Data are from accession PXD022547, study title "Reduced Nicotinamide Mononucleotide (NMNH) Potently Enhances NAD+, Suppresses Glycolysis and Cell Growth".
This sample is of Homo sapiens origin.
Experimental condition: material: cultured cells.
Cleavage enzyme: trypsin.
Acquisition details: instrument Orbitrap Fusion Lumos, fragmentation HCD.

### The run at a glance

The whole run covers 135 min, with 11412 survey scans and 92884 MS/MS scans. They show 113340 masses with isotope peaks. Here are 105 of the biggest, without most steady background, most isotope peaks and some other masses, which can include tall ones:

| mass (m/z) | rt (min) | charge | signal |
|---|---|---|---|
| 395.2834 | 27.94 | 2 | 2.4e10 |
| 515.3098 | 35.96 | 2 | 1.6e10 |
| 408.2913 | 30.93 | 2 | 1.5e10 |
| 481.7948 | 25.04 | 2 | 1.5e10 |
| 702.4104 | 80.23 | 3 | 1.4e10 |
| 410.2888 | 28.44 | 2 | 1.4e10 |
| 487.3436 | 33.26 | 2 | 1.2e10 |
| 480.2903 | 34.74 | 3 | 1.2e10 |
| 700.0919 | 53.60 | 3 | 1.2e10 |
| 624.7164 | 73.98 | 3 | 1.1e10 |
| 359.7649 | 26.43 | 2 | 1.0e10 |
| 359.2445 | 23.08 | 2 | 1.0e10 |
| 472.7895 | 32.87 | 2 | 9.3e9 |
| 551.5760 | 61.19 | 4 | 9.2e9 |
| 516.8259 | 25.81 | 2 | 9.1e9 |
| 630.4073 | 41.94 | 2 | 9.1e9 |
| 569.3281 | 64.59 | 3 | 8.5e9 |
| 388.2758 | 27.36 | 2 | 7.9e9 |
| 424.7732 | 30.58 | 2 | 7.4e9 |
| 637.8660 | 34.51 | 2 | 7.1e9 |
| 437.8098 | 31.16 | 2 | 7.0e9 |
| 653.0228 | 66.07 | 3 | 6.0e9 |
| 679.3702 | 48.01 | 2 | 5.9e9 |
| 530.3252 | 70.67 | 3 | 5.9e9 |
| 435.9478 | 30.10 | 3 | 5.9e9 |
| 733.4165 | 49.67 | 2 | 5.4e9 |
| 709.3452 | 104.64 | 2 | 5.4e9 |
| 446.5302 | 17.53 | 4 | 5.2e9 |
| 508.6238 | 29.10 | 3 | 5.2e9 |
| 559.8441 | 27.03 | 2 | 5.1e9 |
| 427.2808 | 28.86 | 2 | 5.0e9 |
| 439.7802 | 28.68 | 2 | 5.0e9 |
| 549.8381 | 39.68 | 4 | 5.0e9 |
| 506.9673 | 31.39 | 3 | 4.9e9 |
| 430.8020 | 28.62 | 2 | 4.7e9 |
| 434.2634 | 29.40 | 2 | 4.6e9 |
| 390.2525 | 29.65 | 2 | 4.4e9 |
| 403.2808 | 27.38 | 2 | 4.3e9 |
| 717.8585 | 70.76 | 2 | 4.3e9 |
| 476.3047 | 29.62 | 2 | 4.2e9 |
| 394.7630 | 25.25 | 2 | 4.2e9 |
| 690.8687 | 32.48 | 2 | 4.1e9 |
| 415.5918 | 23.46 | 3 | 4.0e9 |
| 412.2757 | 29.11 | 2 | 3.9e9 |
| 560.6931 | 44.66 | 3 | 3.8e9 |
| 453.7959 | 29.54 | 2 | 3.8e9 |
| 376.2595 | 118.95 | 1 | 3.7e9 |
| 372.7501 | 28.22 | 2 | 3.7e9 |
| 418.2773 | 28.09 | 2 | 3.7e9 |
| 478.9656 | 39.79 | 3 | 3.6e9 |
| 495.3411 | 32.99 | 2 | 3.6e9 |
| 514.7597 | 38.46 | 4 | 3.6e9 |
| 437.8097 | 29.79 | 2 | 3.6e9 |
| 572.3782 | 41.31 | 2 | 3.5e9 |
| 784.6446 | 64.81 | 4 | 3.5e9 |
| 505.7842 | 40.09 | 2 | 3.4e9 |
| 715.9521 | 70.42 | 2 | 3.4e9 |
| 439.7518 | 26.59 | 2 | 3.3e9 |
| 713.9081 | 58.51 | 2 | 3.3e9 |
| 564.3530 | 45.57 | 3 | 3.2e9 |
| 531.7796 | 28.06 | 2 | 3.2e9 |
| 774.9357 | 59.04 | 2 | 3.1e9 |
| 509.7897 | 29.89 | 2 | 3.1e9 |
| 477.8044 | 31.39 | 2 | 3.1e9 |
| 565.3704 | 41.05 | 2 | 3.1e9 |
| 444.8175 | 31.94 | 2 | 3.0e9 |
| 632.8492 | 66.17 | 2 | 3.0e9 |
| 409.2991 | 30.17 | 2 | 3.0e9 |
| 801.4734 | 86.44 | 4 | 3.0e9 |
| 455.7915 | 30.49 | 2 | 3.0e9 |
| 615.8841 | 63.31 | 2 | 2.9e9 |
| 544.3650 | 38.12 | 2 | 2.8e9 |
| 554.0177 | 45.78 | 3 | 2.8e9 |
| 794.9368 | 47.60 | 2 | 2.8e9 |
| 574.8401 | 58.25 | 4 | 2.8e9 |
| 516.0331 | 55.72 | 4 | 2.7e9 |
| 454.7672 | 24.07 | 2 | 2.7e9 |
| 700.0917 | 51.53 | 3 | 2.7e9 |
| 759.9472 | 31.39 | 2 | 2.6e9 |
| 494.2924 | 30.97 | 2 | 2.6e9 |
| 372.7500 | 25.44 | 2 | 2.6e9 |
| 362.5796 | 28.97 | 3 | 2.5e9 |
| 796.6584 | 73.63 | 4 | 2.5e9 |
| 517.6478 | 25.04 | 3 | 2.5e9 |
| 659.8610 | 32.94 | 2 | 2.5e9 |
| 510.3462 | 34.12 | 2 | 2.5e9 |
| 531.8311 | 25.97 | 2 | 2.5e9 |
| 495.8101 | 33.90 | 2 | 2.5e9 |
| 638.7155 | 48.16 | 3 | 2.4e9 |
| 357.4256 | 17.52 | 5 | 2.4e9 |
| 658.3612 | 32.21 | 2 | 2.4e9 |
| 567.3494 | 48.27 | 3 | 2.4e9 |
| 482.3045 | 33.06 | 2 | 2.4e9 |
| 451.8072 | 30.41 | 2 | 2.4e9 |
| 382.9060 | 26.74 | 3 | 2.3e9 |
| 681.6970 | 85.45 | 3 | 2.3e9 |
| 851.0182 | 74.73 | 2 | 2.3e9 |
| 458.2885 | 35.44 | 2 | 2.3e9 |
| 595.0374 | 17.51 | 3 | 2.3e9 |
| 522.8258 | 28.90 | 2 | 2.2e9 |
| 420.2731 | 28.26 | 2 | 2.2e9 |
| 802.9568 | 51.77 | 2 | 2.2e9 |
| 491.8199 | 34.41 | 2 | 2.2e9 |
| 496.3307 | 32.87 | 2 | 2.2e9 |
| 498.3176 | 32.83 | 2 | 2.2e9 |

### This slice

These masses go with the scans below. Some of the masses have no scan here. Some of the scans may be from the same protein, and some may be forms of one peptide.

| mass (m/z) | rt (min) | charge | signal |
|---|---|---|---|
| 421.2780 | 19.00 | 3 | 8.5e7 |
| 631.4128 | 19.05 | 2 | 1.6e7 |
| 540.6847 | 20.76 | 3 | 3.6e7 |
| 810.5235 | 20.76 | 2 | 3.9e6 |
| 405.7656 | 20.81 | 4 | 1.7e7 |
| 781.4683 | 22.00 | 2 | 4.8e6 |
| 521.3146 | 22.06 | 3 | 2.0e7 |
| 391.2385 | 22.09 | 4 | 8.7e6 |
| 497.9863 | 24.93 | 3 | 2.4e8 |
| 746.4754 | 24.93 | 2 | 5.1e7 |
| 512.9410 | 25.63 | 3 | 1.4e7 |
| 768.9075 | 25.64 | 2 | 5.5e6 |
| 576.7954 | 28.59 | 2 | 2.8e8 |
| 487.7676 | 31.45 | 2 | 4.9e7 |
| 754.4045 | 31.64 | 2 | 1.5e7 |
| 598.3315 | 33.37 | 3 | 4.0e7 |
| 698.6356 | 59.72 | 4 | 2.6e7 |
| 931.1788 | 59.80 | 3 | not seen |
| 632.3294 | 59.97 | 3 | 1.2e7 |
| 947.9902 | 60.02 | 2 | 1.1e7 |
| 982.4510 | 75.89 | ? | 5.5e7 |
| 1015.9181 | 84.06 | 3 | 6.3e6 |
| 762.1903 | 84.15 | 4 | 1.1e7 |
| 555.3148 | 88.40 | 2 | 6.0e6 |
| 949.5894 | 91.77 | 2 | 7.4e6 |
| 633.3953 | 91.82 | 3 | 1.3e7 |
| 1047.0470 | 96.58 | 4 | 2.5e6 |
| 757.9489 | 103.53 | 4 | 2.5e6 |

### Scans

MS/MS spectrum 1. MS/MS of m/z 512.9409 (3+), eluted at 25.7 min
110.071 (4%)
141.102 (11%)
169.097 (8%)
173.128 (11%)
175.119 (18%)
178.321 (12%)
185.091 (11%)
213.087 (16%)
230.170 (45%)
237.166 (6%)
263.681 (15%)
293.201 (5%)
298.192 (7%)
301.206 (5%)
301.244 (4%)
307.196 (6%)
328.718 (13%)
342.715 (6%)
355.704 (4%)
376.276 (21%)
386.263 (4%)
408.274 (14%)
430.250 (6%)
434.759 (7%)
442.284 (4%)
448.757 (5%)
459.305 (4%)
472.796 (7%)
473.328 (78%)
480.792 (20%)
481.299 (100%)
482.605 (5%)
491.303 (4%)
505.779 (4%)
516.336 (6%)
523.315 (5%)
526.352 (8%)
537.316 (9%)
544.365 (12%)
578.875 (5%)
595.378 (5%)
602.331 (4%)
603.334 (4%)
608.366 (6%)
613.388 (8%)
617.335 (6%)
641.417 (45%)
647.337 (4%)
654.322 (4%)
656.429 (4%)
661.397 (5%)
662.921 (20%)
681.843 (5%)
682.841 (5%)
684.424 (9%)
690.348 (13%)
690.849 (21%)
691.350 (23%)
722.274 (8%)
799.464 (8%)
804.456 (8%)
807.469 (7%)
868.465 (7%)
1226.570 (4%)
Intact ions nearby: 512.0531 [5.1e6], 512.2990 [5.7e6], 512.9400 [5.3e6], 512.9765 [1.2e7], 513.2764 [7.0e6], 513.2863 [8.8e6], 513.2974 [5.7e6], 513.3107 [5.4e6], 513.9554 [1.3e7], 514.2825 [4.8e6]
Leading candidate: (tmt)-LK(tmt)DEEC(cam)ER (strong, 90%)
Protein: Guanine nucleotide exchange factor for Rab-3A (RAB3IL1, Q8TBN0) (or a close relative)
Peak assignments: {"y1+": 175.119, "y5+": 722.274, "b3++": 408.274, "b4++": 472.796, "b5++": 537.316, "b6++": 617.335, "b7++": 681.843, "whole tag": 230.170}

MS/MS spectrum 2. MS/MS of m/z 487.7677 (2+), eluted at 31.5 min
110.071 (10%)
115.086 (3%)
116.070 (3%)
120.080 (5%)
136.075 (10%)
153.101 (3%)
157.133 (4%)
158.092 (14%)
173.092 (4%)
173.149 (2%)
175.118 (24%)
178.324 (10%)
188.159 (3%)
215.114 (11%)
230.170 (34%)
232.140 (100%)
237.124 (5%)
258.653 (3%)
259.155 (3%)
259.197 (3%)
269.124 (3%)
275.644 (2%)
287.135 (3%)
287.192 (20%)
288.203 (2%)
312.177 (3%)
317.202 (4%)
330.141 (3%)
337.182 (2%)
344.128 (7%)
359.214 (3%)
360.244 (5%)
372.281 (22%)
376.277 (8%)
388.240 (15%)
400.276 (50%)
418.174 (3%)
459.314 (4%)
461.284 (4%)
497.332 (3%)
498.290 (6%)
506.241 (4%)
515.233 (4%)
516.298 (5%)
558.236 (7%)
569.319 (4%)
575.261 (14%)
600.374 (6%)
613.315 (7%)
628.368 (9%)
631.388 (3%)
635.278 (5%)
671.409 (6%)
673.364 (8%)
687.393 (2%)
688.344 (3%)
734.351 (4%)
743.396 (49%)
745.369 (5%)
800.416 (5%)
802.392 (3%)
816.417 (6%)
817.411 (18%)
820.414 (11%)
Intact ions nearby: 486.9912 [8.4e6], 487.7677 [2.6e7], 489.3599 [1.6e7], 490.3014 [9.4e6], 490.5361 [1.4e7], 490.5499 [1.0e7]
Leading candidate: (tmt)-GLPMDGR (strong, 95%)
Protein: Cleavage stimulation factor subunit 2 tau variant (CSTF2T, Q9H0L4)
Peak assignments: {"y1+": 175.118, "y2+": 232.140, "y5+": 575.261, "y6+": 688.344, "b1+": 287.192, "b2+": 400.276, "b3+": 497.332, "b4+": 628.368, "b5+": 743.396, "b6+": 800.416, "y1-NH3+": 158.092, "y2-NH3+": 215.114, "y3-NH3+": 330.141, "y5-NH3+": 558.236, "a1+": 259.197, "a2+": 372.281, "a4+": 600.374, "PMD internal": 344.128, "whole tag": 230.170}

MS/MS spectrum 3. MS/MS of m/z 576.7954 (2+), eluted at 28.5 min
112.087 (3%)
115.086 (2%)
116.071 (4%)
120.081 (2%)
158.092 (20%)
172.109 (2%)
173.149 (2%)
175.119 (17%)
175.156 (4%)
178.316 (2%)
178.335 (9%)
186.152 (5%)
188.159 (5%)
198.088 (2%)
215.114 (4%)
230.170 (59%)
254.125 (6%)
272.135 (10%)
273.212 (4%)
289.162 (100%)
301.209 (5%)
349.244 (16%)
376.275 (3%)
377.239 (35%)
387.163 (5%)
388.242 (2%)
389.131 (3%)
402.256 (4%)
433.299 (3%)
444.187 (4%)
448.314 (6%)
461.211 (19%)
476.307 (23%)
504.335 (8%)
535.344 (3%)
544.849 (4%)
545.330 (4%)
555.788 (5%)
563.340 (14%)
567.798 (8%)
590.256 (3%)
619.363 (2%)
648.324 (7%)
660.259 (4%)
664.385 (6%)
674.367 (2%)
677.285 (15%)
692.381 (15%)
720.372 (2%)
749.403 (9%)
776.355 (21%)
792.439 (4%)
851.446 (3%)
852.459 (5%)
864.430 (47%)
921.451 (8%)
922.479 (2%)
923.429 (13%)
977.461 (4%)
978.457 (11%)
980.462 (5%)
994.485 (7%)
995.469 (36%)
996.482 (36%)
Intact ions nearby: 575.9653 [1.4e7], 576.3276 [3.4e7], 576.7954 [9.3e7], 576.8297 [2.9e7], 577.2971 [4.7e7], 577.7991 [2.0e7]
Leading candidate: (tmt)-FVSEGDGGR (very strong, 99%)
Protein: Programmed cell death protein 4 (PDCD4, Q53EL6)
Peak assignments: {"y1+": 175.119, "y3+": 289.162, "y5+": 461.211, "y6+": 590.256, "y7+": 677.285, "y8+": 776.355, "b1+": 377.239, "b2+": 476.307, "b3+": 563.340, "b4+": 692.381, "b5+": 749.403, "b6+": 864.430, "b7+": 921.451, "y1-NH3+": 158.092, "y2-NH3+": 215.114, "y3-NH3+": 272.135, "y4-NH3+": 387.163, "y5-NH3+": 444.187, "y7-NH3+": 660.259, "b3-H2O+": 545.330, "b4-H2O+": 674.367, "a1+": 349.244, "a2+": 448.314, "a3+": 535.344, "a4+": 664.385, "SEGD internal": 389.131, "R-NH3 immonium": 112.087, "F immonium": 120.081, "whole tag": 230.170}
Likely interfering peptide: (tmt)-ATMDAGK(tmt), charge 2, m/z 576.33; its peaks: y1+ 376.275, b2+ 402.256, y2+ 433.299, y3+ 504.335, y4+ 619.363, b4+ 648.324, y6+ 851.446

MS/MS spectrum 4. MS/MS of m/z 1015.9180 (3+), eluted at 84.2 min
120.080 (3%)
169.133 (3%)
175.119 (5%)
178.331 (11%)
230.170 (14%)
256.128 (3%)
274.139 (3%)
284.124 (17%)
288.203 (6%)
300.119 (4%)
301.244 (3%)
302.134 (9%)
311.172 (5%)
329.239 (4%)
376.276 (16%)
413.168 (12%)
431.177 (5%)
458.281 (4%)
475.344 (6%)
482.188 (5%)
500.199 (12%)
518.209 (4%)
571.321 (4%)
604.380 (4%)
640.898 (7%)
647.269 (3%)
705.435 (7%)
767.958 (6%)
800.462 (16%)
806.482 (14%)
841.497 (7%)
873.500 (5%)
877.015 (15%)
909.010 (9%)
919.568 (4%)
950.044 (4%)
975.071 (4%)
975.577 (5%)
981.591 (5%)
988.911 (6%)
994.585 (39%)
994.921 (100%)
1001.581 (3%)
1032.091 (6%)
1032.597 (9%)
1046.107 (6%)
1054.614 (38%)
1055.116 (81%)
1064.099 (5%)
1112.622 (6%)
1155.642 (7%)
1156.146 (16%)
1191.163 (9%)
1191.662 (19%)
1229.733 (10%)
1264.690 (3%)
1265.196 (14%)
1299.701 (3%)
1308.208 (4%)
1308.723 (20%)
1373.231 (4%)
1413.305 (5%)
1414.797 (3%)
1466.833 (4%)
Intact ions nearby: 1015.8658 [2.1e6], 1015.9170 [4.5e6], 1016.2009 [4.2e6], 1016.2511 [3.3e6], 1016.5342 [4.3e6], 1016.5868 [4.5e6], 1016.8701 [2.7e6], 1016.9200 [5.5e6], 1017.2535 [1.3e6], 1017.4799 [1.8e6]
Leading candidate: (tmt)-VETGILRPGM(ox)VVTFAPVNITTEVK(tmt) (strong, 90%)
Protein: Elongation factor 1-alpha 2 (EEF1A2, Q05639)
Peak assignments: {"y1+": 376.276, "y2+": 475.344, "y4+": 705.435, "y5+": 806.482, "y6+": 919.568, "y9+": 1229.733, "b1+": 329.239, "b2+": 458.281, "b14++": 873.500, "b15++": 909.010, "b18++": 1064.099, "b7-NH3+": 981.591, "a1+": 301.244, "p-CH4SO+++": 994.585, "F immonium": 120.080, "whole tag": 230.170, "p-CH4SO+++ iso1": 994.921}

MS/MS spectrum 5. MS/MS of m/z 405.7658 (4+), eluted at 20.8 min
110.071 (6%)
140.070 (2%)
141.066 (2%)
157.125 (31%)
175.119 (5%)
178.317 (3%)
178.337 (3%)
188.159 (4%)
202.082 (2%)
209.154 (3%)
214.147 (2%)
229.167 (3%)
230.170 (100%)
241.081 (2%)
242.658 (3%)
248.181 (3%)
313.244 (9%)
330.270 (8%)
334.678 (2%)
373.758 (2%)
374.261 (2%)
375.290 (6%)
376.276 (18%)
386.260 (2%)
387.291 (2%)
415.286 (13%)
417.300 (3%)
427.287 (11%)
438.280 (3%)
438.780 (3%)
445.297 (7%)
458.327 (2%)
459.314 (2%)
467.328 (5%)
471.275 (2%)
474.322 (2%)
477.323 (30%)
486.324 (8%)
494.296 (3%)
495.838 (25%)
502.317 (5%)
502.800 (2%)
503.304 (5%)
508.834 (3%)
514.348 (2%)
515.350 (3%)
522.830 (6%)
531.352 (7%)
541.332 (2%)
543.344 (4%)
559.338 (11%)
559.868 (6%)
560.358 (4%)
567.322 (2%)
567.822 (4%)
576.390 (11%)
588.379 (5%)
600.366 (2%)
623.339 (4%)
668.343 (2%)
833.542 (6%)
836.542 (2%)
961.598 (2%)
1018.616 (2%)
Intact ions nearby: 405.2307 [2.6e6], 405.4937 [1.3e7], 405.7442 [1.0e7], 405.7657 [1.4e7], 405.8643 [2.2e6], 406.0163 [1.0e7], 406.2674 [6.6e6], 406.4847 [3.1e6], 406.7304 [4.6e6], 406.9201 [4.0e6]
Leading candidate: K(tmt)SGGAGK(tmt)VTK(tmt) (very strong, 98%)
Protein: Elongation factor 1-alpha 2 (EEF1A2, Q05639)
Peak assignments: {"y1+": 376.276, "y2+": 477.323, "y3+": 576.390, "y4++": 467.328, "y5++": 495.838, "y6++": 531.352, "y7++": 559.868, "y8++": 588.379, "b2+": 445.297, "b3+": 502.317, "b4+": 559.338, "b7++": 522.830, "y2-H2O+": 459.314, "y4-H2O++": 458.327, "b2-H2O+": 427.287, "b2-H2O++": 214.147, "b3-H2O++": 242.658, "b4-H2O+": 541.332, "a1+": 330.270, "a2+": 417.300, "a3+": 474.322, "SGG internal": 202.082, "AGK(tmt) internal": 486.324, "GAGK(tmt) internal": 543.344, "whole tag": 230.170}

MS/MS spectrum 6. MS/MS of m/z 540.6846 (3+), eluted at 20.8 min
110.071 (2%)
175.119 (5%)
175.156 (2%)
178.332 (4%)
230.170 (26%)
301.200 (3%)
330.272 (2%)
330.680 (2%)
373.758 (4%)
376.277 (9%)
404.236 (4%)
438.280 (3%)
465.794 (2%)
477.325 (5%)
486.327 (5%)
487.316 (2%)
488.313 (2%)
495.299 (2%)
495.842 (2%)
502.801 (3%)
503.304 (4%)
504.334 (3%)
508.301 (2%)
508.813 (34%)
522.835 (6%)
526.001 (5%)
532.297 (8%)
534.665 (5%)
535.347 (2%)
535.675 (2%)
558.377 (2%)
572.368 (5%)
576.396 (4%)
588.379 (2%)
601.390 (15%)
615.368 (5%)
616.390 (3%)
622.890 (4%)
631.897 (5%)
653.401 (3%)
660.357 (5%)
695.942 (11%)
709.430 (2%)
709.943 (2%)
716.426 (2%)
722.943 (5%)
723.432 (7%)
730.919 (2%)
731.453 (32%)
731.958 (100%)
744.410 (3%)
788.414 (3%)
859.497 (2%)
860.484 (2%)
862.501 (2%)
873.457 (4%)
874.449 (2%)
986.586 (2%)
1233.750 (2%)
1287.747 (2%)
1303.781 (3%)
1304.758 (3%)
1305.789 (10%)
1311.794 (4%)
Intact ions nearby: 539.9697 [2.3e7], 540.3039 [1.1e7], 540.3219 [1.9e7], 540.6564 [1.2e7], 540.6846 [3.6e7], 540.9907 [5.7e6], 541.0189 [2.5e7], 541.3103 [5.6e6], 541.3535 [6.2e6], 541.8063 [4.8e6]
Leading candidate: (tmt)-KSGGAGK(tmt)VTK(tmt) (weak, 45%) or K(tmt)SGGAGK(tmt)VTK(tmt) (weak, 45%)
Protein: Elongation factor 1-alpha 2 (EEF1A2, Q05639)
Peak assignments under the best match: {"y1+": 376.277, "y2+": 477.325, "y3+": 576.396, "y5++": 495.842, "y8++": 588.379, "y9++": 631.897, "b7++": 522.835, "b8++": 572.368, "b9++": 622.890, "y3-H2O+": 558.377, "a1+": 330.272, "whole tag": 230.170}

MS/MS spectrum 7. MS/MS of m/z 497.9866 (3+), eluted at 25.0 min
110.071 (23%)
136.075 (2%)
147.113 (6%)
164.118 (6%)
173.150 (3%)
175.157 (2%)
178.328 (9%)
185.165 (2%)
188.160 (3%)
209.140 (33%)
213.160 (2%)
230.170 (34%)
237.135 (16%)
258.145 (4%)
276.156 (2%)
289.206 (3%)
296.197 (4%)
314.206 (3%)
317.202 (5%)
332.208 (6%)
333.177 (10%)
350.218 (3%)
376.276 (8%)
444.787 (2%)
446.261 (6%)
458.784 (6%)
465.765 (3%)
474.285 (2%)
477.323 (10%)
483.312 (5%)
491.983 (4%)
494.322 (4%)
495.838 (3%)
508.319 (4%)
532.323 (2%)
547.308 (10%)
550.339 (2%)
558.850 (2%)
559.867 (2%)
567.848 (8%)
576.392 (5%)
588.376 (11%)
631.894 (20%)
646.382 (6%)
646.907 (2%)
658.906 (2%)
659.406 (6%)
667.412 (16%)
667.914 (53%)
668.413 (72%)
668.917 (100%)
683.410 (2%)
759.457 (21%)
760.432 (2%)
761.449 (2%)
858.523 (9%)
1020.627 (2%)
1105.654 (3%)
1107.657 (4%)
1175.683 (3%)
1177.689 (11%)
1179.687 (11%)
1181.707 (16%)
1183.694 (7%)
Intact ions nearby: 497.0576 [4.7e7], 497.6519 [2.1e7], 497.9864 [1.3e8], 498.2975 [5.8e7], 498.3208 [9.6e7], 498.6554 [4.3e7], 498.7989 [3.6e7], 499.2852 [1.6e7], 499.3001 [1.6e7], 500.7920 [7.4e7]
Relative to scan 5, the neutral mass is about 128.10 Da lighter. Recurring here: that scan's y1+, y2+, y3+, y5++, y7++ and y8++. Moved by the same mass, divided by the ion's charge: scan 5's b2+ to 317.202 (b1+ here), b7++ to 458.784 (b6++ here).
Leading candidate: (tmt)-SGGAGK(tmt)VTK(tmt) (strong, 90%)
Protein: Elongation factor 1-alpha 2 (EEF1A2, Q05639)
Peak assignments: {"y1+": 376.276, "y2+": 477.323, "y3+": 576.392, "y5++": 495.838, "y7++": 559.867, "y8++": 588.376, "b1+": 317.202, "b6++": 458.784, "b7++": 508.319, "a1+": 289.206, "p-H2O+++": 491.983, "whole tag": 230.170}

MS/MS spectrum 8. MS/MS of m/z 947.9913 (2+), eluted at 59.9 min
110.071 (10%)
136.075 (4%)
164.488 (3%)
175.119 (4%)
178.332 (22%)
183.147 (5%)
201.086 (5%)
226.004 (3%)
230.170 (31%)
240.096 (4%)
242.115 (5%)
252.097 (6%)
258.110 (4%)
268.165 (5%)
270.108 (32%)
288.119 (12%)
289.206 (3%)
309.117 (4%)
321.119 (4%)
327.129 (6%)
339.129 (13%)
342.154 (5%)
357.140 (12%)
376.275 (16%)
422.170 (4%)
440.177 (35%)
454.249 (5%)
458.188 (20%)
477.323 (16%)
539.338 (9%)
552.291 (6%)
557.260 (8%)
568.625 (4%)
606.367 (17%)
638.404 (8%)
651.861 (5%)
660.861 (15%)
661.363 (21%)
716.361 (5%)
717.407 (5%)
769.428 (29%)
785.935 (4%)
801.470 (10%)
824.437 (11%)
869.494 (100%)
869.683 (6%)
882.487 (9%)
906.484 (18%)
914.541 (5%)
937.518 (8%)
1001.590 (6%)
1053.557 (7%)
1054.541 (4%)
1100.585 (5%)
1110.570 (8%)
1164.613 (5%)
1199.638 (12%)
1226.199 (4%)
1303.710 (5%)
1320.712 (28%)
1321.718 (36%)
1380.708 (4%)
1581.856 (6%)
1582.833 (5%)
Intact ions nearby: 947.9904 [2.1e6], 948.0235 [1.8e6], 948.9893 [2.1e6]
Leading candidate: (ac)-ASSSTVPLGFHYETK(tmt) (very strong, 99%)
Protein: Bcl-2-like protein 13 (BCL2L13, Q9BXK5)
Peak assignments: {"y1+": 376.275, "y2+": 477.323, "y3+": 606.367, "y4+": 769.428, "y5+": 906.484, "y6+": 1053.557, "y7+": 1110.570, "y9+": 1320.712, "y9++": 660.861, "b2+": 201.086, "b3+": 288.119, "y9-H2O++": 651.861, "b3-H2O+": 270.108, "b4-H2O+": 357.140, "b5-H2O+": 458.188, "b6-H2O+": 557.260, "PLG internal": 268.165, "GFH internal": 342.154, "PLGFH internal": 552.291, "H immonium": 110.071, "Y immonium": 136.075, "whole tag": 230.170, "y9++ iso1": 661.363, "y9+ iso1": 1321.718}

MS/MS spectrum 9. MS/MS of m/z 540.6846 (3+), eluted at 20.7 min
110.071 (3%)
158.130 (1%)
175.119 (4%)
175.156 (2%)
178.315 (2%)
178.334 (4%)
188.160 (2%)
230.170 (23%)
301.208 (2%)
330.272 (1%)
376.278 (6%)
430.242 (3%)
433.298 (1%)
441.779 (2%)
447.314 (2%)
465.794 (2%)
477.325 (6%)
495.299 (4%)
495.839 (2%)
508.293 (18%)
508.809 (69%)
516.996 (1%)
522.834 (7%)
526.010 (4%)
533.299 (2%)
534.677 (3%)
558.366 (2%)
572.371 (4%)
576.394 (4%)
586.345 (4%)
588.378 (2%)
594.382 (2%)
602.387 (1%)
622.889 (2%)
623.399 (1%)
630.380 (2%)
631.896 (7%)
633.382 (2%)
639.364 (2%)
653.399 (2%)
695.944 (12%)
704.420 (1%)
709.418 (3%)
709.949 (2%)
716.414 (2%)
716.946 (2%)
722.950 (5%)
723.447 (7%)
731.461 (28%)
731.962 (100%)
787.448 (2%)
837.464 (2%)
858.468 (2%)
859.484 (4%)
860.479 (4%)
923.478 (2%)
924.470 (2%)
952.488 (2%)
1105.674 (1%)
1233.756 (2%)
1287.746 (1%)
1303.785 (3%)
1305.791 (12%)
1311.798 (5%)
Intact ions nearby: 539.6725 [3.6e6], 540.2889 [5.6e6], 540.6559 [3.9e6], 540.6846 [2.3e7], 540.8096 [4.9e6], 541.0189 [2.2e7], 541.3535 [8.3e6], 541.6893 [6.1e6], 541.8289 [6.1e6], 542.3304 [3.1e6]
Same neutral mass as scan 5, at another charge and at about the same time. The peaks in common include scan 5's b7++, y1+, y2+, y3+, y5++ and y8++.
Leading candidate: K(tmt)SGGAGK(tmt)VTK(tmt) (weak, 50%) or (tmt)-KSGGAGK(tmt)VTK(tmt) (very weak, 35%)
Protein: Elongation factor 1-alpha 2 (EEF1A2, Q05639)
Peak assignments under the best match: {"y1+": 376.278, "y2+": 477.325, "y3+": 576.394, "y5++": 495.839, "y8++": 588.378, "y9++": 631.896, "b5+": 630.380, "b7++": 522.834, "b8++": 572.371, "b9++": 622.889, "a1+": 330.272, "a5+": 602.387, "p-H2O+++": 534.677, "whole tag": 230.170}

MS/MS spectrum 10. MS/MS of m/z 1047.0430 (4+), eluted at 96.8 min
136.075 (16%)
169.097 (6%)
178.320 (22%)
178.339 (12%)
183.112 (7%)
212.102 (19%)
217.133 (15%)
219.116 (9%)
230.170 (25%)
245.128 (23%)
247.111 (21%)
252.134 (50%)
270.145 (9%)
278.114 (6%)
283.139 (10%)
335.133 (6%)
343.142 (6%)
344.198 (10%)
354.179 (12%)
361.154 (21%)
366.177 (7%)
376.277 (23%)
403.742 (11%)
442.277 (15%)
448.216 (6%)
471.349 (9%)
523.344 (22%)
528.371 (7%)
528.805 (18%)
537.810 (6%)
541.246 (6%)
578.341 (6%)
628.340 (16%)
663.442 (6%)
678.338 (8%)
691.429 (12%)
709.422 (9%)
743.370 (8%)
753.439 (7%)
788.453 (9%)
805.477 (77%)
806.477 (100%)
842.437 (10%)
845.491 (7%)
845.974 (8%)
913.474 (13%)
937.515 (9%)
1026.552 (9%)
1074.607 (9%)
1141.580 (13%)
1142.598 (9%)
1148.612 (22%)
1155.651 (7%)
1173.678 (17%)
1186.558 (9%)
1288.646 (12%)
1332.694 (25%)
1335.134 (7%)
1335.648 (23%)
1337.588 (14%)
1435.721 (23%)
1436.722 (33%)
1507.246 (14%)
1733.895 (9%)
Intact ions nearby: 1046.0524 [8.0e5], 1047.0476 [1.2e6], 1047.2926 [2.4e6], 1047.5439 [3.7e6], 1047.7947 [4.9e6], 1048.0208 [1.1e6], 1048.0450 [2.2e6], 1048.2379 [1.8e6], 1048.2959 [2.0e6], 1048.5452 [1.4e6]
Leading candidate: K(tmt)IGYNPATVPFVPISGWHGDNMLEPSPNMPWFK(tmt) (strong, 85%)
Protein: Elongation factor 1-alpha 2 (EEF1A2, Q05639)
Peak assignments: {"y1+": 376.277, "y2+": 523.344, "y3+": 709.422, "y4+": 806.477, "y4++": 403.742, "y5+": 937.515, "y7+": 1148.612, "y9+": 1332.694, "y18++": 1186.558, "y21++": 1335.134, "b2+": 471.349, "b3+": 528.371, "b4+": 691.429, "b5+": 805.477, "b8+": 1074.607, "b8++": 537.810, "b9+": 1173.678, "b5-NH3+": 788.453, "b8-H2O++": 528.805, "b9-H2O++": 578.341, "a4+": 663.442, "PA internal": 169.097, "NP internal": 212.102, "PF-CO internal": 217.133, "PF internal": 245.128, "PAT-H2O internal": 252.134, "PAT internal": 270.145, "YN internal": 278.114, "NPA internal": 283.139, "GYN internal": 335.133, "PNM internal": 343.142, "VPF internal": 344.198, "IGYN internal": 448.216, "PISGWH internal": 678.338, "Y immonium": 136.075, "whole tag": 230.170}

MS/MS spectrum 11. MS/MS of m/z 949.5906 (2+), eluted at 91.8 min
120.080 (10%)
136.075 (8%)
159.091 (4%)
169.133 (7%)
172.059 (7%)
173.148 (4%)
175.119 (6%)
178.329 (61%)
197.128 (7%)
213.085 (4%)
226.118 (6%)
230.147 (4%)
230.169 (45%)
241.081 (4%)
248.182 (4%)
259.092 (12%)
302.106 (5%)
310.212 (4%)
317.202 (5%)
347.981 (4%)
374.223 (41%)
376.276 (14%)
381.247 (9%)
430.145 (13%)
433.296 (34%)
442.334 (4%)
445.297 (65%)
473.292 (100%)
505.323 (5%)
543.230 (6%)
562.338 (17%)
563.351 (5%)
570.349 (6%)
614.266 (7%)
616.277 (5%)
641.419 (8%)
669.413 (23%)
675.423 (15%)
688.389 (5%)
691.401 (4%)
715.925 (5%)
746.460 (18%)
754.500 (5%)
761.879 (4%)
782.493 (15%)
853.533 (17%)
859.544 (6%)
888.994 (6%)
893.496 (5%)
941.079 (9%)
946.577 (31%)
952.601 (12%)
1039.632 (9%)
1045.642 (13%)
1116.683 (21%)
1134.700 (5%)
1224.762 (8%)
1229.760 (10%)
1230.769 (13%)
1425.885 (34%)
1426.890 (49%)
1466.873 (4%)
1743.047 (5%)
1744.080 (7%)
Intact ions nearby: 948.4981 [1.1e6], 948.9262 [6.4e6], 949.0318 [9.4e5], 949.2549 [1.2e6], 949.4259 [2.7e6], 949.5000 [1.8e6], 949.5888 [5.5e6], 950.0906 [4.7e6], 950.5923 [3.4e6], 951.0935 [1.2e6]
Leading candidate: (tmt)-SGVPVLAVSLALEGK(tmt) (very strong, 99%)
Protein: Programmed cell death protein 4 (PDCD4, Q53EL6)
Peak assignments: {"y1+": 376.276, "y2+": 433.296, "y3+": 562.338, "y4+": 675.423, "y5+": 746.460, "y6+": 859.544, "y7+": 946.577, "y8+": 1045.642, "y9+": 1116.683, "y10+": 1229.760, "y12+": 1425.885, "b1+": 317.202, "b2+": 374.223, "b3+": 473.292, "b4+": 570.349, "b5+": 669.413, "b6+": 782.493, "b7+": 853.533, "b8+": 952.601, "b9+": 1039.632, "b10-H2O+": 1134.700, "a3+": 445.297, "a5+": 641.419, "a6+": 754.500, "p-NH3++": 941.079, "VP-CO internal": 169.133, "VP internal": 197.128, "PVL internal": 310.212, "PVLA internal": 381.247, "whole tag": 230.169, "y10+ iso1": 1230.769, "y12+ iso1": 1426.890}

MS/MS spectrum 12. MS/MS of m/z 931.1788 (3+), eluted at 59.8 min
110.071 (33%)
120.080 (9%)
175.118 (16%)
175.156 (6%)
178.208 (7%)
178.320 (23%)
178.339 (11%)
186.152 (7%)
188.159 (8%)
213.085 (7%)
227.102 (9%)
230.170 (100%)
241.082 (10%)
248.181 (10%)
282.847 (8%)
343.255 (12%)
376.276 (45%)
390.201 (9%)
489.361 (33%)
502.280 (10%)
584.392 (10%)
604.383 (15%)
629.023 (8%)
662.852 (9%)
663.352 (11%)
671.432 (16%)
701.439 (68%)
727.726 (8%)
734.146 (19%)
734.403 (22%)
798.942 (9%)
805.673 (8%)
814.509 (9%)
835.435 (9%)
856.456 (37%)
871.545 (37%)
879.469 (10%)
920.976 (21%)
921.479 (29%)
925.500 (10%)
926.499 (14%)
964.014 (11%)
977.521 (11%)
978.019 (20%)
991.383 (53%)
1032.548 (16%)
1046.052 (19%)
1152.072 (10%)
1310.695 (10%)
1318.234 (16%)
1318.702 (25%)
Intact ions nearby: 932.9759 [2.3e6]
Leading candidate: (tmt)-GGASIYGK(tmt)QFEDELHPDLK(tmt) (very strong, 99%)
Protein: Peptidyl-prolyl cis-trans isomerase-like 1 (PPIL1, Q9Y3C6)
Peak assignments: {"y1+": 376.276, "y2+": 489.361, "y3+": 604.383, "y4+": 701.439, "y9++": 662.852, "b4+": 502.280, "b11++": 798.942, "b12++": 856.456, "b13++": 920.976, "b14++": 977.521, "b15++": 1046.052, "b17++": 1152.072, "p-NH3+++": 925.500, "H immonium": 110.071, "F immonium": 120.080, "whole tag": 230.170, "y9++ iso1": 663.352, "b13++ iso1": 921.479, "b14++ iso1": 978.019}

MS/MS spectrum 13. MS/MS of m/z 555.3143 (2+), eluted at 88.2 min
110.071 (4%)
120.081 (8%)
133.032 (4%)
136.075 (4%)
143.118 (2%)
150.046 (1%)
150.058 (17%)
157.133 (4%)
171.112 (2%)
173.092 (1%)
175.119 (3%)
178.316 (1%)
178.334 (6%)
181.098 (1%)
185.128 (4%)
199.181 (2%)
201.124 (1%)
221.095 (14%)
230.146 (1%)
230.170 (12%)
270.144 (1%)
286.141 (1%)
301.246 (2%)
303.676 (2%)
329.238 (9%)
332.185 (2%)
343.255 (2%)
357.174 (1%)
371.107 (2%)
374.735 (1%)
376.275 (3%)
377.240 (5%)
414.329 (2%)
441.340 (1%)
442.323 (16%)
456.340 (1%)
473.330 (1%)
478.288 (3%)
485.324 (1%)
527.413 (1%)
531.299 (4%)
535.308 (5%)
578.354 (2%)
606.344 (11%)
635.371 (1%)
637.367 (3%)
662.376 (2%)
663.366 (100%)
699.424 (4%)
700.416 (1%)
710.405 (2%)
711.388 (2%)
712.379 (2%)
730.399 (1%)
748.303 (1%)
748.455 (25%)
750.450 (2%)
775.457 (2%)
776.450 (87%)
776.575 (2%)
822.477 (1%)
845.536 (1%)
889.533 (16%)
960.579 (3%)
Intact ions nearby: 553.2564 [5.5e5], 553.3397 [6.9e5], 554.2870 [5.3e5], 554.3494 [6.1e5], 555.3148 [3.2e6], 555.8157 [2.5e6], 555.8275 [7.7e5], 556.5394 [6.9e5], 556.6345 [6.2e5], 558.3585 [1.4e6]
Leading candidate: (tmt)-FTGAGILAM (very strong, 99%)
Protein: Peptidyl-prolyl cis-trans isomerase-like 1 (PPIL1, Q9Y3C6)
Peak assignments: {"y1+": 150.058, "y2+": 221.095, "b1+": 377.240, "b2+": 478.288, "b3+": 535.308, "b4+": 606.344, "b5+": 663.366, "b6+": 776.450, "b7+": 889.533, "b8+": 960.579, "a4+": 578.354, "a5+": 635.371, "a6+": 748.455, "GI-CO internal": 143.118, "LA-CO internal": 157.133, "GI internal": 171.112, "LA internal": 185.128, "F immonium": 120.081, "whole tag": 230.170}

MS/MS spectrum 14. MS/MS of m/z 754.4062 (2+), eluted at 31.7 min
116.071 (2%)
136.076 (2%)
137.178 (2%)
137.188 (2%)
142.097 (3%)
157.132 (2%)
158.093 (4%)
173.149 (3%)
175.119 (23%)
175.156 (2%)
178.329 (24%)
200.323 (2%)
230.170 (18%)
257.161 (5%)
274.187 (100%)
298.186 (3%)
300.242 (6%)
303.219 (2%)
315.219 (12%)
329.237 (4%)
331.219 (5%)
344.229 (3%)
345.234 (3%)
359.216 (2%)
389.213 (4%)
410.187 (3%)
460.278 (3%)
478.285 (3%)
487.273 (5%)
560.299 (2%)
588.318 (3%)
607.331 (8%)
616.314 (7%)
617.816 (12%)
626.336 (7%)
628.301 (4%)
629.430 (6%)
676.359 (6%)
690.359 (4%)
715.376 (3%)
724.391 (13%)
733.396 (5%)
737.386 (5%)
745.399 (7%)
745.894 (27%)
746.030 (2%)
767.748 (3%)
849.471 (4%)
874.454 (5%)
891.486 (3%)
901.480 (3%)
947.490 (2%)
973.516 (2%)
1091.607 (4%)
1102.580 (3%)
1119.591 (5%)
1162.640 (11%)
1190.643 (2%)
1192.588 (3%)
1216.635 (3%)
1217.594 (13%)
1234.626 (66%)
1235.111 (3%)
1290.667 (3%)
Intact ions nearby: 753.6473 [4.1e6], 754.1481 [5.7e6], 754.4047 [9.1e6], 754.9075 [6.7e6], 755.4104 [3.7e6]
Leading candidate: (tmt)-TFEQRVEDVR (very strong, 99%)
Protein: Microtubule-associated protein 1 light chain 3 beta 2 (MAP1LC3B2, A6NCE7) (or a close relative)
Peak assignments: {"y1+": 175.119, "y2+": 274.187, "y3+": 389.213, "y7+": 901.480, "b1+": 331.219, "b2+": 478.285, "b3+": 607.331, "b5+": 891.486, "b7+": 1119.591, "b7++": 560.299, "b8+": 1234.626, "b8++": 617.816, "y1-NH3+": 158.093, "y2-NH3+": 257.161, "b2-H2O+": 460.278, "b5-NH3+": 874.454, "b6-NH3+": 973.516, "b6-NH3++": 487.273, "b7-NH3+": 1102.580, "b8-NH3+": 1217.594, "a1+": 303.219, "a7+": 1091.607, "p-H2O++": 745.399, "p-NH3++": 745.894, "whole tag": 230.170}

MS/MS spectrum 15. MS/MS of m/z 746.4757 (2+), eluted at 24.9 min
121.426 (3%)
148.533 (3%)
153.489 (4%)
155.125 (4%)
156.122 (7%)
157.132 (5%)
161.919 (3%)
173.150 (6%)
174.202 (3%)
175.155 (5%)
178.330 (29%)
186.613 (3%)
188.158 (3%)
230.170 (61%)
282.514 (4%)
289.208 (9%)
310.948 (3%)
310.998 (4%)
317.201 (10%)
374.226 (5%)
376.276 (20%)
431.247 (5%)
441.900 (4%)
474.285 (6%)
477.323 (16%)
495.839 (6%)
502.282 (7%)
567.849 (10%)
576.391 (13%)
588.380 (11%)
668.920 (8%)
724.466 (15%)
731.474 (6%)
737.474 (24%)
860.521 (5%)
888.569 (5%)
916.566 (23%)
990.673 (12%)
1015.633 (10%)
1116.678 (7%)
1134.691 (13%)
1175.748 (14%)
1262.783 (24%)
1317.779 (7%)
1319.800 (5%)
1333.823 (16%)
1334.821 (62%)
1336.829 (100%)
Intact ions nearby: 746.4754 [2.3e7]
The same neutral mass as scan 7, at another charge and at about the same time. Recurring here: that scan's b1+, y1+, y2+, y3+, y5++ and y8++.
Leading candidate: (tmt)-SGGAGK(tmt)VTK(tmt) (very strong, 99%)
Protein: Elongation factor 1-alpha 2 (EEF1A2, Q05639)
Peak assignments: {"y1+": 376.276, "y2+": 477.323, "y3+": 576.391, "y5+": 990.673, "y5++": 495.839, "y8+": 1175.748, "y8++": 588.380, "b1+": 317.201, "b2+": 374.226, "b3+": 431.247, "b4+": 502.282, "b6+": 916.566, "b7+": 1015.633, "b8+": 1116.678, "a1+": 289.208, "a4+": 474.285, "a6+": 888.569, "p-H2O++": 737.474, "whole tag": 230.170}

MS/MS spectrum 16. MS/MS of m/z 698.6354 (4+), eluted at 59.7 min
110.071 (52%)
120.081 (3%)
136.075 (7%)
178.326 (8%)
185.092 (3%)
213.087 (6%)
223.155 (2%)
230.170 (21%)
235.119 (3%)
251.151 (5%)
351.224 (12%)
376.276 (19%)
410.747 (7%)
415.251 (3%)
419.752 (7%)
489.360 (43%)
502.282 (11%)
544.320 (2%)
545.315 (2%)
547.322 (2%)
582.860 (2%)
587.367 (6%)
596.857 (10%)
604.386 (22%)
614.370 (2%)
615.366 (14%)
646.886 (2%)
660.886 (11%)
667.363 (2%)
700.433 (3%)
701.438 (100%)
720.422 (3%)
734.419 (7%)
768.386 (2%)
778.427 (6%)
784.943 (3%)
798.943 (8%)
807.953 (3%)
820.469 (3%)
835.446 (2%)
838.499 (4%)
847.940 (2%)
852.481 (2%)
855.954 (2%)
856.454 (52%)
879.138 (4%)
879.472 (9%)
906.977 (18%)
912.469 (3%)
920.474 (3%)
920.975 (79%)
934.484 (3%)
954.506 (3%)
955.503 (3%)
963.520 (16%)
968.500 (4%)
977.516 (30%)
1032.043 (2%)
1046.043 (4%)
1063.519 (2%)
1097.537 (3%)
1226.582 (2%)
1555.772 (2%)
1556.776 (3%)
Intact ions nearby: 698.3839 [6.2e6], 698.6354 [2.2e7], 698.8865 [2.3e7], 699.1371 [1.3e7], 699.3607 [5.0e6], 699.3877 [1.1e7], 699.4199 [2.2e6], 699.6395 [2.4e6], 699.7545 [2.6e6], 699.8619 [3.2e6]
Same neutral mass as scan 12, in a different charge state and at about the same time. The peaks in common include that scan's b12++, b13++, b14++, b15++, y1+, y2+, y3+ and y4+.
Leading candidate: (tmt)-GGASIYGK(tmt)QFEDELHPDLK(tmt) (very strong, 99%)
Protein: Peptidyl-prolyl cis-trans isomerase-like 1 (PPIL1, Q9Y3C6)
Peak assignments: {"y1+": 376.276, "y2+": 489.360, "y3+": 604.386, "y4+": 701.438, "y4++": 351.224, "y5+": 838.499, "y5++": 419.752, "b3+": 415.251, "b4+": 502.282, "b5+": 615.366, "b6+": 778.427, "b7+": 835.446, "b8++": 596.857, "b9++": 660.886, "b10++": 734.419, "b11++": 798.943, "b12++": 856.454, "b13++": 920.975, "b14++": 977.516, "b15++": 1046.043, "b17+++": 768.386, "y3-NH3+": 587.367, "y5-H2O++": 410.747, "b12-NH3++": 847.940, "b13-NH3++": 912.469, "PD-CO internal": 185.092, "PD internal": 213.087, "LH-CO internal": 223.155, "HP internal": 235.119, "LH internal": 251.151, "H immonium": 110.071, "F immonium": 120.081, "Y immonium": 136.075, "whole tag": 230.170}

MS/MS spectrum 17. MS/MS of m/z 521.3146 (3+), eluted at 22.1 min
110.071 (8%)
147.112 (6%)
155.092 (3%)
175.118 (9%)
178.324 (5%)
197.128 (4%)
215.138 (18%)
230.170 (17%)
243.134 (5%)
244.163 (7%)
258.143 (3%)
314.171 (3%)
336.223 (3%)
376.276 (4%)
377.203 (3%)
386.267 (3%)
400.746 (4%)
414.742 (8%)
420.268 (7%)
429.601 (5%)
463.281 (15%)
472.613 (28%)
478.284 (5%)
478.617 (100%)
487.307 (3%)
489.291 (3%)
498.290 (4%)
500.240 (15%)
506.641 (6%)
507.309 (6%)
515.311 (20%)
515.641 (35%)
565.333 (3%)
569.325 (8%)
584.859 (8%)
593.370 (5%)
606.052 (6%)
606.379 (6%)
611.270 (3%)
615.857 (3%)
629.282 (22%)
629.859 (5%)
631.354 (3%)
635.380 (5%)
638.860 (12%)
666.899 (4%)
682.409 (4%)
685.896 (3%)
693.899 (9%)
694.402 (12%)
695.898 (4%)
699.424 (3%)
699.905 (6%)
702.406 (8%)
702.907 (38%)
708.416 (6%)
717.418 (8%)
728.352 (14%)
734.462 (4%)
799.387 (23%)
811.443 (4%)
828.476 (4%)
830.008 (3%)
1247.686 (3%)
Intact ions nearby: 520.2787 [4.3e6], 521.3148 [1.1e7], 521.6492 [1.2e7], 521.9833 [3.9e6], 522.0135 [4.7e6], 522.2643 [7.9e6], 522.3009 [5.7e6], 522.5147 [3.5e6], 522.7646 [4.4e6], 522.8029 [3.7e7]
Leading candidate: (tmt)-REALEK(tmt)AMR (very strong, 99%)
Protein: Angiomotin (AMOT, Q4VCS5)
Peak assignments: {"y1+": 175.118, "y3+": 377.203, "y4+": 734.462, "b1+": 386.267, "b2+": 515.311, "b4+": 699.424, "b5+": 828.476, "b5++": 414.742, "b6++": 593.370, "b8++": 694.402, "y4-NH3+": 717.418, "b2-NH3+": 498.290, "b3-NH3+": 569.325, "b4-NH3+": 682.409, "b5-NH3+": 811.443, "b6-NH3++": 584.859, "b8-NH3++": 685.896, "p-NH3+++": 515.641, "EAL internal": 314.171, "whole tag": 230.170}

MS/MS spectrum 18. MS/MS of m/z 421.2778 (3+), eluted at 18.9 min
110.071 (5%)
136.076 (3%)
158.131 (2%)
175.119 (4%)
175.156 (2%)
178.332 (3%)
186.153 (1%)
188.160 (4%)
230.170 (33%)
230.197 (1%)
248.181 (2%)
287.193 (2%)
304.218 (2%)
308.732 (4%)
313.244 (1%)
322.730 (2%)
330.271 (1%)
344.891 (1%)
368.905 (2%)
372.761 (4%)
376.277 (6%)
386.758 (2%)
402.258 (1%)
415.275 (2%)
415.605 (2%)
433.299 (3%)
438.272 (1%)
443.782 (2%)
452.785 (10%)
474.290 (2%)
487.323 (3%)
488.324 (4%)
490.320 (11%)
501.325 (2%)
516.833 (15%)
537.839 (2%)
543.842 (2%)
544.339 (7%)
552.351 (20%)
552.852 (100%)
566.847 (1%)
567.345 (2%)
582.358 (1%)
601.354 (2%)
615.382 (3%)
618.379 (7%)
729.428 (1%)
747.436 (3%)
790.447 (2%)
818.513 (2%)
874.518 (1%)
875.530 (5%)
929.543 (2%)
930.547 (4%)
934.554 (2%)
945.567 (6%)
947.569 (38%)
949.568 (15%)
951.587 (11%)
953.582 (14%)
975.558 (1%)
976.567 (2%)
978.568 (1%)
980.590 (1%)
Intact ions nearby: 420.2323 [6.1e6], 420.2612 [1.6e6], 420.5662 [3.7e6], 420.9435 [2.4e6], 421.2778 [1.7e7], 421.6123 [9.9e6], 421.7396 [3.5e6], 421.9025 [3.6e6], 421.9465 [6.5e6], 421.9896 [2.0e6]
Leading candidate: (tmt)-K(tmt)GGAGGK(tmt) (strong, 90%)
Protein: Programmed cell death protein 4 (PDCD4, Q53EL6)
Peak assignments: {"y1+": 376.277, "y2+": 433.299, "y3+": 490.320, "y5+": 618.379, "b2++": 322.730, "b4++": 386.758, "b6++": 443.782, "y5-NH3+": 601.354, "p-NH3+++": 415.605, "whole tag": 230.170}

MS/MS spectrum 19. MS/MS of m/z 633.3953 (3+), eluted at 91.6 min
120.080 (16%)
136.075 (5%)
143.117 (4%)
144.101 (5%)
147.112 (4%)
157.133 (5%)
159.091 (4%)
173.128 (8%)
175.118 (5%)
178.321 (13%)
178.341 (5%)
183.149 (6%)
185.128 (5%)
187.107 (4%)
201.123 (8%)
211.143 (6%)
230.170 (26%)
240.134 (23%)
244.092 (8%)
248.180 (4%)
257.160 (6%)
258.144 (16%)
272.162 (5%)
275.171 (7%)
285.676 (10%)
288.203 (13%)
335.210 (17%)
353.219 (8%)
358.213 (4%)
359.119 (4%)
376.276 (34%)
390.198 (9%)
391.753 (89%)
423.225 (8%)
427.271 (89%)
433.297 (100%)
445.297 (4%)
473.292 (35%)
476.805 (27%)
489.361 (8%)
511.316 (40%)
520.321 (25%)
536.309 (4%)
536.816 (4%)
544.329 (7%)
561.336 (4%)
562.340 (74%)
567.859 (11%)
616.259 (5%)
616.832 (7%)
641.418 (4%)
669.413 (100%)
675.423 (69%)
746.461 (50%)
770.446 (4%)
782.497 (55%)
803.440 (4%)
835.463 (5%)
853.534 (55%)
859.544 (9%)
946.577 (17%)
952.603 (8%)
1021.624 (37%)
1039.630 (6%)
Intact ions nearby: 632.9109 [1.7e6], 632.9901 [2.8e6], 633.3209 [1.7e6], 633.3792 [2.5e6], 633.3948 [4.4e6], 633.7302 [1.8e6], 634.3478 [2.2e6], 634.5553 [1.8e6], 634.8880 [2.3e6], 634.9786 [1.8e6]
Same neutral mass as scan 11, in a different charge state and at about the same time. Shared peaks include that scan's b9+, y1+, y2+, y3+, y4+, y5+, y6+ and y7+.
Leading candidate: (tmt)-SGVPVLAVSLALEGK(tmt) (very strong, 99%)
Protein: Programmed cell death protein 4 (PDCD4, Q53EL6)
Peak assignments: {"y1+": 376.276, "y2+": 433.297, "y3+": 562.340, "y4+": 675.423, "y5+": 746.461, "y6+": 859.544, "y7+": 946.577, "b3+": 473.292, "b5+": 669.413, "b6+": 782.497, "b7+": 853.534, "b8+": 952.603, "b9+": 1039.630, "y3-H2O+": 544.329, "b9-H2O+": 1021.624, "a3+": 445.297, "a5+": 641.418, "LA-CO internal": 157.133, "SL-CO internal": 173.128, "LA internal": 185.128, "VS internal": 187.107, "SL internal": 201.123, "AVS-H2O internal": 240.134, "AVS internal": 258.144, "SLA internal": 272.162, "GVPV internal": 353.219, "whole tag": 230.170}

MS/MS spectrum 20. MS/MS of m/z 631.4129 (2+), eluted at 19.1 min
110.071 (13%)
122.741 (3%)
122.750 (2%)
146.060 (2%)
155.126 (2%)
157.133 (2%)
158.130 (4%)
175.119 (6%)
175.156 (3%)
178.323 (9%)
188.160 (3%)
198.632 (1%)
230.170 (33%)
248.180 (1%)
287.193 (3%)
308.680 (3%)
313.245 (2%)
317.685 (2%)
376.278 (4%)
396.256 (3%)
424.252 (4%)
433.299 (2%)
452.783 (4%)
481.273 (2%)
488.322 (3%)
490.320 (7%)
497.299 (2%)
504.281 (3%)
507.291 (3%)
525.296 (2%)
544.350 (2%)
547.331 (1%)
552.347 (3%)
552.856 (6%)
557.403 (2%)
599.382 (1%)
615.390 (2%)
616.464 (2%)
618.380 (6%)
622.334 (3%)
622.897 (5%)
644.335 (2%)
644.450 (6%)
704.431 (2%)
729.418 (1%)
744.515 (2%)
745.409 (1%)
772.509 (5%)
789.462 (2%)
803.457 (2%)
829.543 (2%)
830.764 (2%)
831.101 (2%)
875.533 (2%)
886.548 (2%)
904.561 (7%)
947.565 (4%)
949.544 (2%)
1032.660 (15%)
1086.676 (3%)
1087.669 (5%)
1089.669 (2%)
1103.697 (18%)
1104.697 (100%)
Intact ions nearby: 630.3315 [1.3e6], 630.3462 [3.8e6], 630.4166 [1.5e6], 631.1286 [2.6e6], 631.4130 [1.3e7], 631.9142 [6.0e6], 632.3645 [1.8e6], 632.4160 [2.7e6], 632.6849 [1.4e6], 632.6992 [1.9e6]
Same neutral mass as scan 18, at another charge and at about the same time. Shared peaks include that scan's y1+, y2+, y3+ and y5+.
Leading candidate: (tmt)-K(tmt)GGAGGK(tmt) (moderate, 80%) or (tmt)-GK(tmt)GAGGK(tmt) (very weak, 10%)
Protein: Programmed cell death protein 4 (PDCD4, Q53EL6), if the peptide is right
Peak assignments under the best match: {"y1+": 376.278, "y2+": 433.299, "y3+": 490.320, "y5+": 618.380, "b2+": 644.450, "b4+": 772.509, "b5+": 829.543, "b6+": 886.548, "a2+": 616.464, "a4+": 744.515, "p-NH3++": 622.897, "whole tag": 230.170}

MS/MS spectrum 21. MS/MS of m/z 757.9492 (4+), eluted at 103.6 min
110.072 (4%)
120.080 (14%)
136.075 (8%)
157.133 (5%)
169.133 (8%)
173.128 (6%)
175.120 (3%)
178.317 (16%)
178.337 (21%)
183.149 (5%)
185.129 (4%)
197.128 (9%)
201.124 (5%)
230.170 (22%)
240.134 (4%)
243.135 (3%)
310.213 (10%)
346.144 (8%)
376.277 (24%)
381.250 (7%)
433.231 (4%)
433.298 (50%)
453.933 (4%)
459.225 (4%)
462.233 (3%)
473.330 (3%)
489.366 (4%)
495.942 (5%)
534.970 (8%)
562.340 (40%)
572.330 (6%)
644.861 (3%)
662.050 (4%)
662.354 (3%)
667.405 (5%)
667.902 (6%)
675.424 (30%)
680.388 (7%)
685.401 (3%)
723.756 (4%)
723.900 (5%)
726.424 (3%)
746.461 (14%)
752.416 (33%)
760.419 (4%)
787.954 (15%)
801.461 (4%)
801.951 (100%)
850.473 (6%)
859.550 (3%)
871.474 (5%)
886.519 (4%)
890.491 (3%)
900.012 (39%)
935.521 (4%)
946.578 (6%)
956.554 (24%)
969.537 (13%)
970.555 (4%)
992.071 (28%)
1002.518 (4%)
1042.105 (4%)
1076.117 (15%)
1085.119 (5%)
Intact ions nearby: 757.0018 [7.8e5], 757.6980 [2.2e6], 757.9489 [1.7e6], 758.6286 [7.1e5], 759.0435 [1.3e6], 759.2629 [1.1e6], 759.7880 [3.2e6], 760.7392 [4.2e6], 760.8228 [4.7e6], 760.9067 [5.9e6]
Leading candidate: (tmt)-DLNLGEMK(tmt)SGVPVLAVSLALEGK(tmt) via the M+1 peak (very strong, 99%)
Protein: Programmed cell death protein 4 (PDCD4, Q53EL6)
Peak assignments: {"y1+": 376.277, "y2+": 433.298, "y3+": 562.340, "y4+": 675.424, "y5+": 746.461, "y6+": 859.550, "y7+": 946.578, "b3+": 572.330, "b6+": 871.474, "b7+": 1002.518, "b8++": 680.388, "b9++": 723.900, "b10++": 752.416, "b11++": 801.951, "b12++": 850.473, "b13++": 900.012, "b14++": 956.554, "b15++": 992.071, "b17++": 1085.119, "b4-H2O+": 667.405, "b17-H2O++": 1076.117, "LA-CO internal": 157.133, "VP-CO internal": 169.133, "SL-CO internal": 173.128, "LA internal": 185.129, "VP internal": 197.128, "SL internal": 201.124, "LE internal": 243.135, "PVL internal": 310.213, "PVLA internal": 381.250, "whole tag": 230.170}

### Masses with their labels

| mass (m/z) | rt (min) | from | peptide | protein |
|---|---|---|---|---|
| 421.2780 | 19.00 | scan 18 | (tmt)-K(tmt)GGAGGK(tmt) | PDCD4 |
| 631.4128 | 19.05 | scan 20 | (tmt)-K(tmt)GGAGGK(tmt) (uncertain) | PDCD4, if the peptide is right |
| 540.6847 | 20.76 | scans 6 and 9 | K(tmt)SGGAGK(tmt)VTK(tmt) (site uncertain) | EEF1A2 |
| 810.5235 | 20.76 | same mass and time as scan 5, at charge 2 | K(tmt)SGGAGK(tmt)VTK(tmt) | EEF1A2 |
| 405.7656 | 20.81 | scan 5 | K(tmt)SGGAGK(tmt)VTK(tmt) | EEF1A2 |
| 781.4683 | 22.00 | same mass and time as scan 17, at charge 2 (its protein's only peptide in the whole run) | (tmt)-REALEK(tmt)AMR | AMOT (rests on one peptide) |
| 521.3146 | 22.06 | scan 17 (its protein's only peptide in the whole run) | (tmt)-REALEK(tmt)AMR | AMOT (rests on one peptide) |
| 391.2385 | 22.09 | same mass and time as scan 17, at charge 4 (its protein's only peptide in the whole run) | (tmt)-REALEK(tmt)AMR | AMOT (rests on one peptide) |
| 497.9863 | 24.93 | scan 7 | (tmt)-SGGAGK(tmt)VTK(tmt) | EEF1A2 |
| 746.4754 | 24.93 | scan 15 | (tmt)-SGGAGK(tmt)VTK(tmt) | EEF1A2 |
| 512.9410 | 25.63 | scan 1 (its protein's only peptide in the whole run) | (tmt)-LK(tmt)DEEC(cam)ER | RAB3IL1 (or a close relative) (rests on one peptide) |
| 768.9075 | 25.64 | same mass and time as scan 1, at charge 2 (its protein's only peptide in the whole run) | (tmt)-LK(tmt)DEEC(cam)ER | RAB3IL1 (or a close relative) (rests on one peptide) |
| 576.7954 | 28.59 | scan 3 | (tmt)-FVSEGDGGR | PDCD4 |
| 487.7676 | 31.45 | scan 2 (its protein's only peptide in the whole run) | (tmt)-GLPMDGR | CSTF2T (rests on one peptide) |
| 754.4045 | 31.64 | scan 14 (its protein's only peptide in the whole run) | (tmt)-TFEQRVEDVR | MAP1LC3B2 (or a close relative) (rests on one peptide) |
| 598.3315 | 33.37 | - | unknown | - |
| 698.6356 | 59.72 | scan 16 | (tmt)-GGASIYGK(tmt)QFEDELHPDLK(tmt) | PPIL1 |
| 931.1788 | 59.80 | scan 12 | (tmt)-GGASIYGK(tmt)QFEDELHPDLK(tmt) | PPIL1 |
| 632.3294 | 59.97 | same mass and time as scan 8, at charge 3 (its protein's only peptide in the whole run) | (ac)-ASSSTVPLGFHYETK(tmt) | BCL2L13 (rests on one peptide) |
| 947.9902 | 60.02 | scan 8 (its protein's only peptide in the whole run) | (ac)-ASSSTVPLGFHYETK(tmt) | BCL2L13 (rests on one peptide) |
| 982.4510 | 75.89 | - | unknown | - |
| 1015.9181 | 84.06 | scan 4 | (tmt)-VETGILRPGM(ox)VVTFAPVNITTEVK(tmt) | EEF1A2 |
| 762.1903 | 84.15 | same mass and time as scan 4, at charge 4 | (tmt)-VETGILRPGM(ox)VVTFAPVNITTEVK(tmt) | EEF1A2 |
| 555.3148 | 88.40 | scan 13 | (tmt)-FTGAGILAM | PPIL1 |
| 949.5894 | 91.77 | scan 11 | (tmt)-SGVPVLAVSLALEGK(tmt) | PDCD4 |
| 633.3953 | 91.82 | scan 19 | (tmt)-SGVPVLAVSLALEGK(tmt) | PDCD4 |
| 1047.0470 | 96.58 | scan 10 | K(tmt)IGYNPATVPFVPISGWHGDNMLEPSPNMPWFK(tmt) | EEF1A2 |
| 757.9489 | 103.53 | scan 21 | (tmt)-DLNLGEMK(tmt)SGVPVLAVSLALEGK(tmt) via the M+1 peak | PDCD4 |

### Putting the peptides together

- Scans 3, 11, 18, 19 and 21: 4 peptides of Programmed cell death protein 4 (PDCD4, Q53EL6). These scans cover residues 115-121, 190-212 and 455-463 of its 469 residues. Scan 20 may belong here too.
- Scans 4, 5, 6, 7, 9, 10 and 15: 4 peptides of Elongation factor 1-alpha 2 (EEF1A2, Q05639). These scans cover residues 180-212, 267-290 and 444-453 of its 463 residues.
- Scans 12, 13 and 16: 2 peptides of Peptidyl-prolyl cis-trans isomerase-like 1 (PPIL1, Q9Y3C6). These scans cover residues 73-100 of its 166 residues.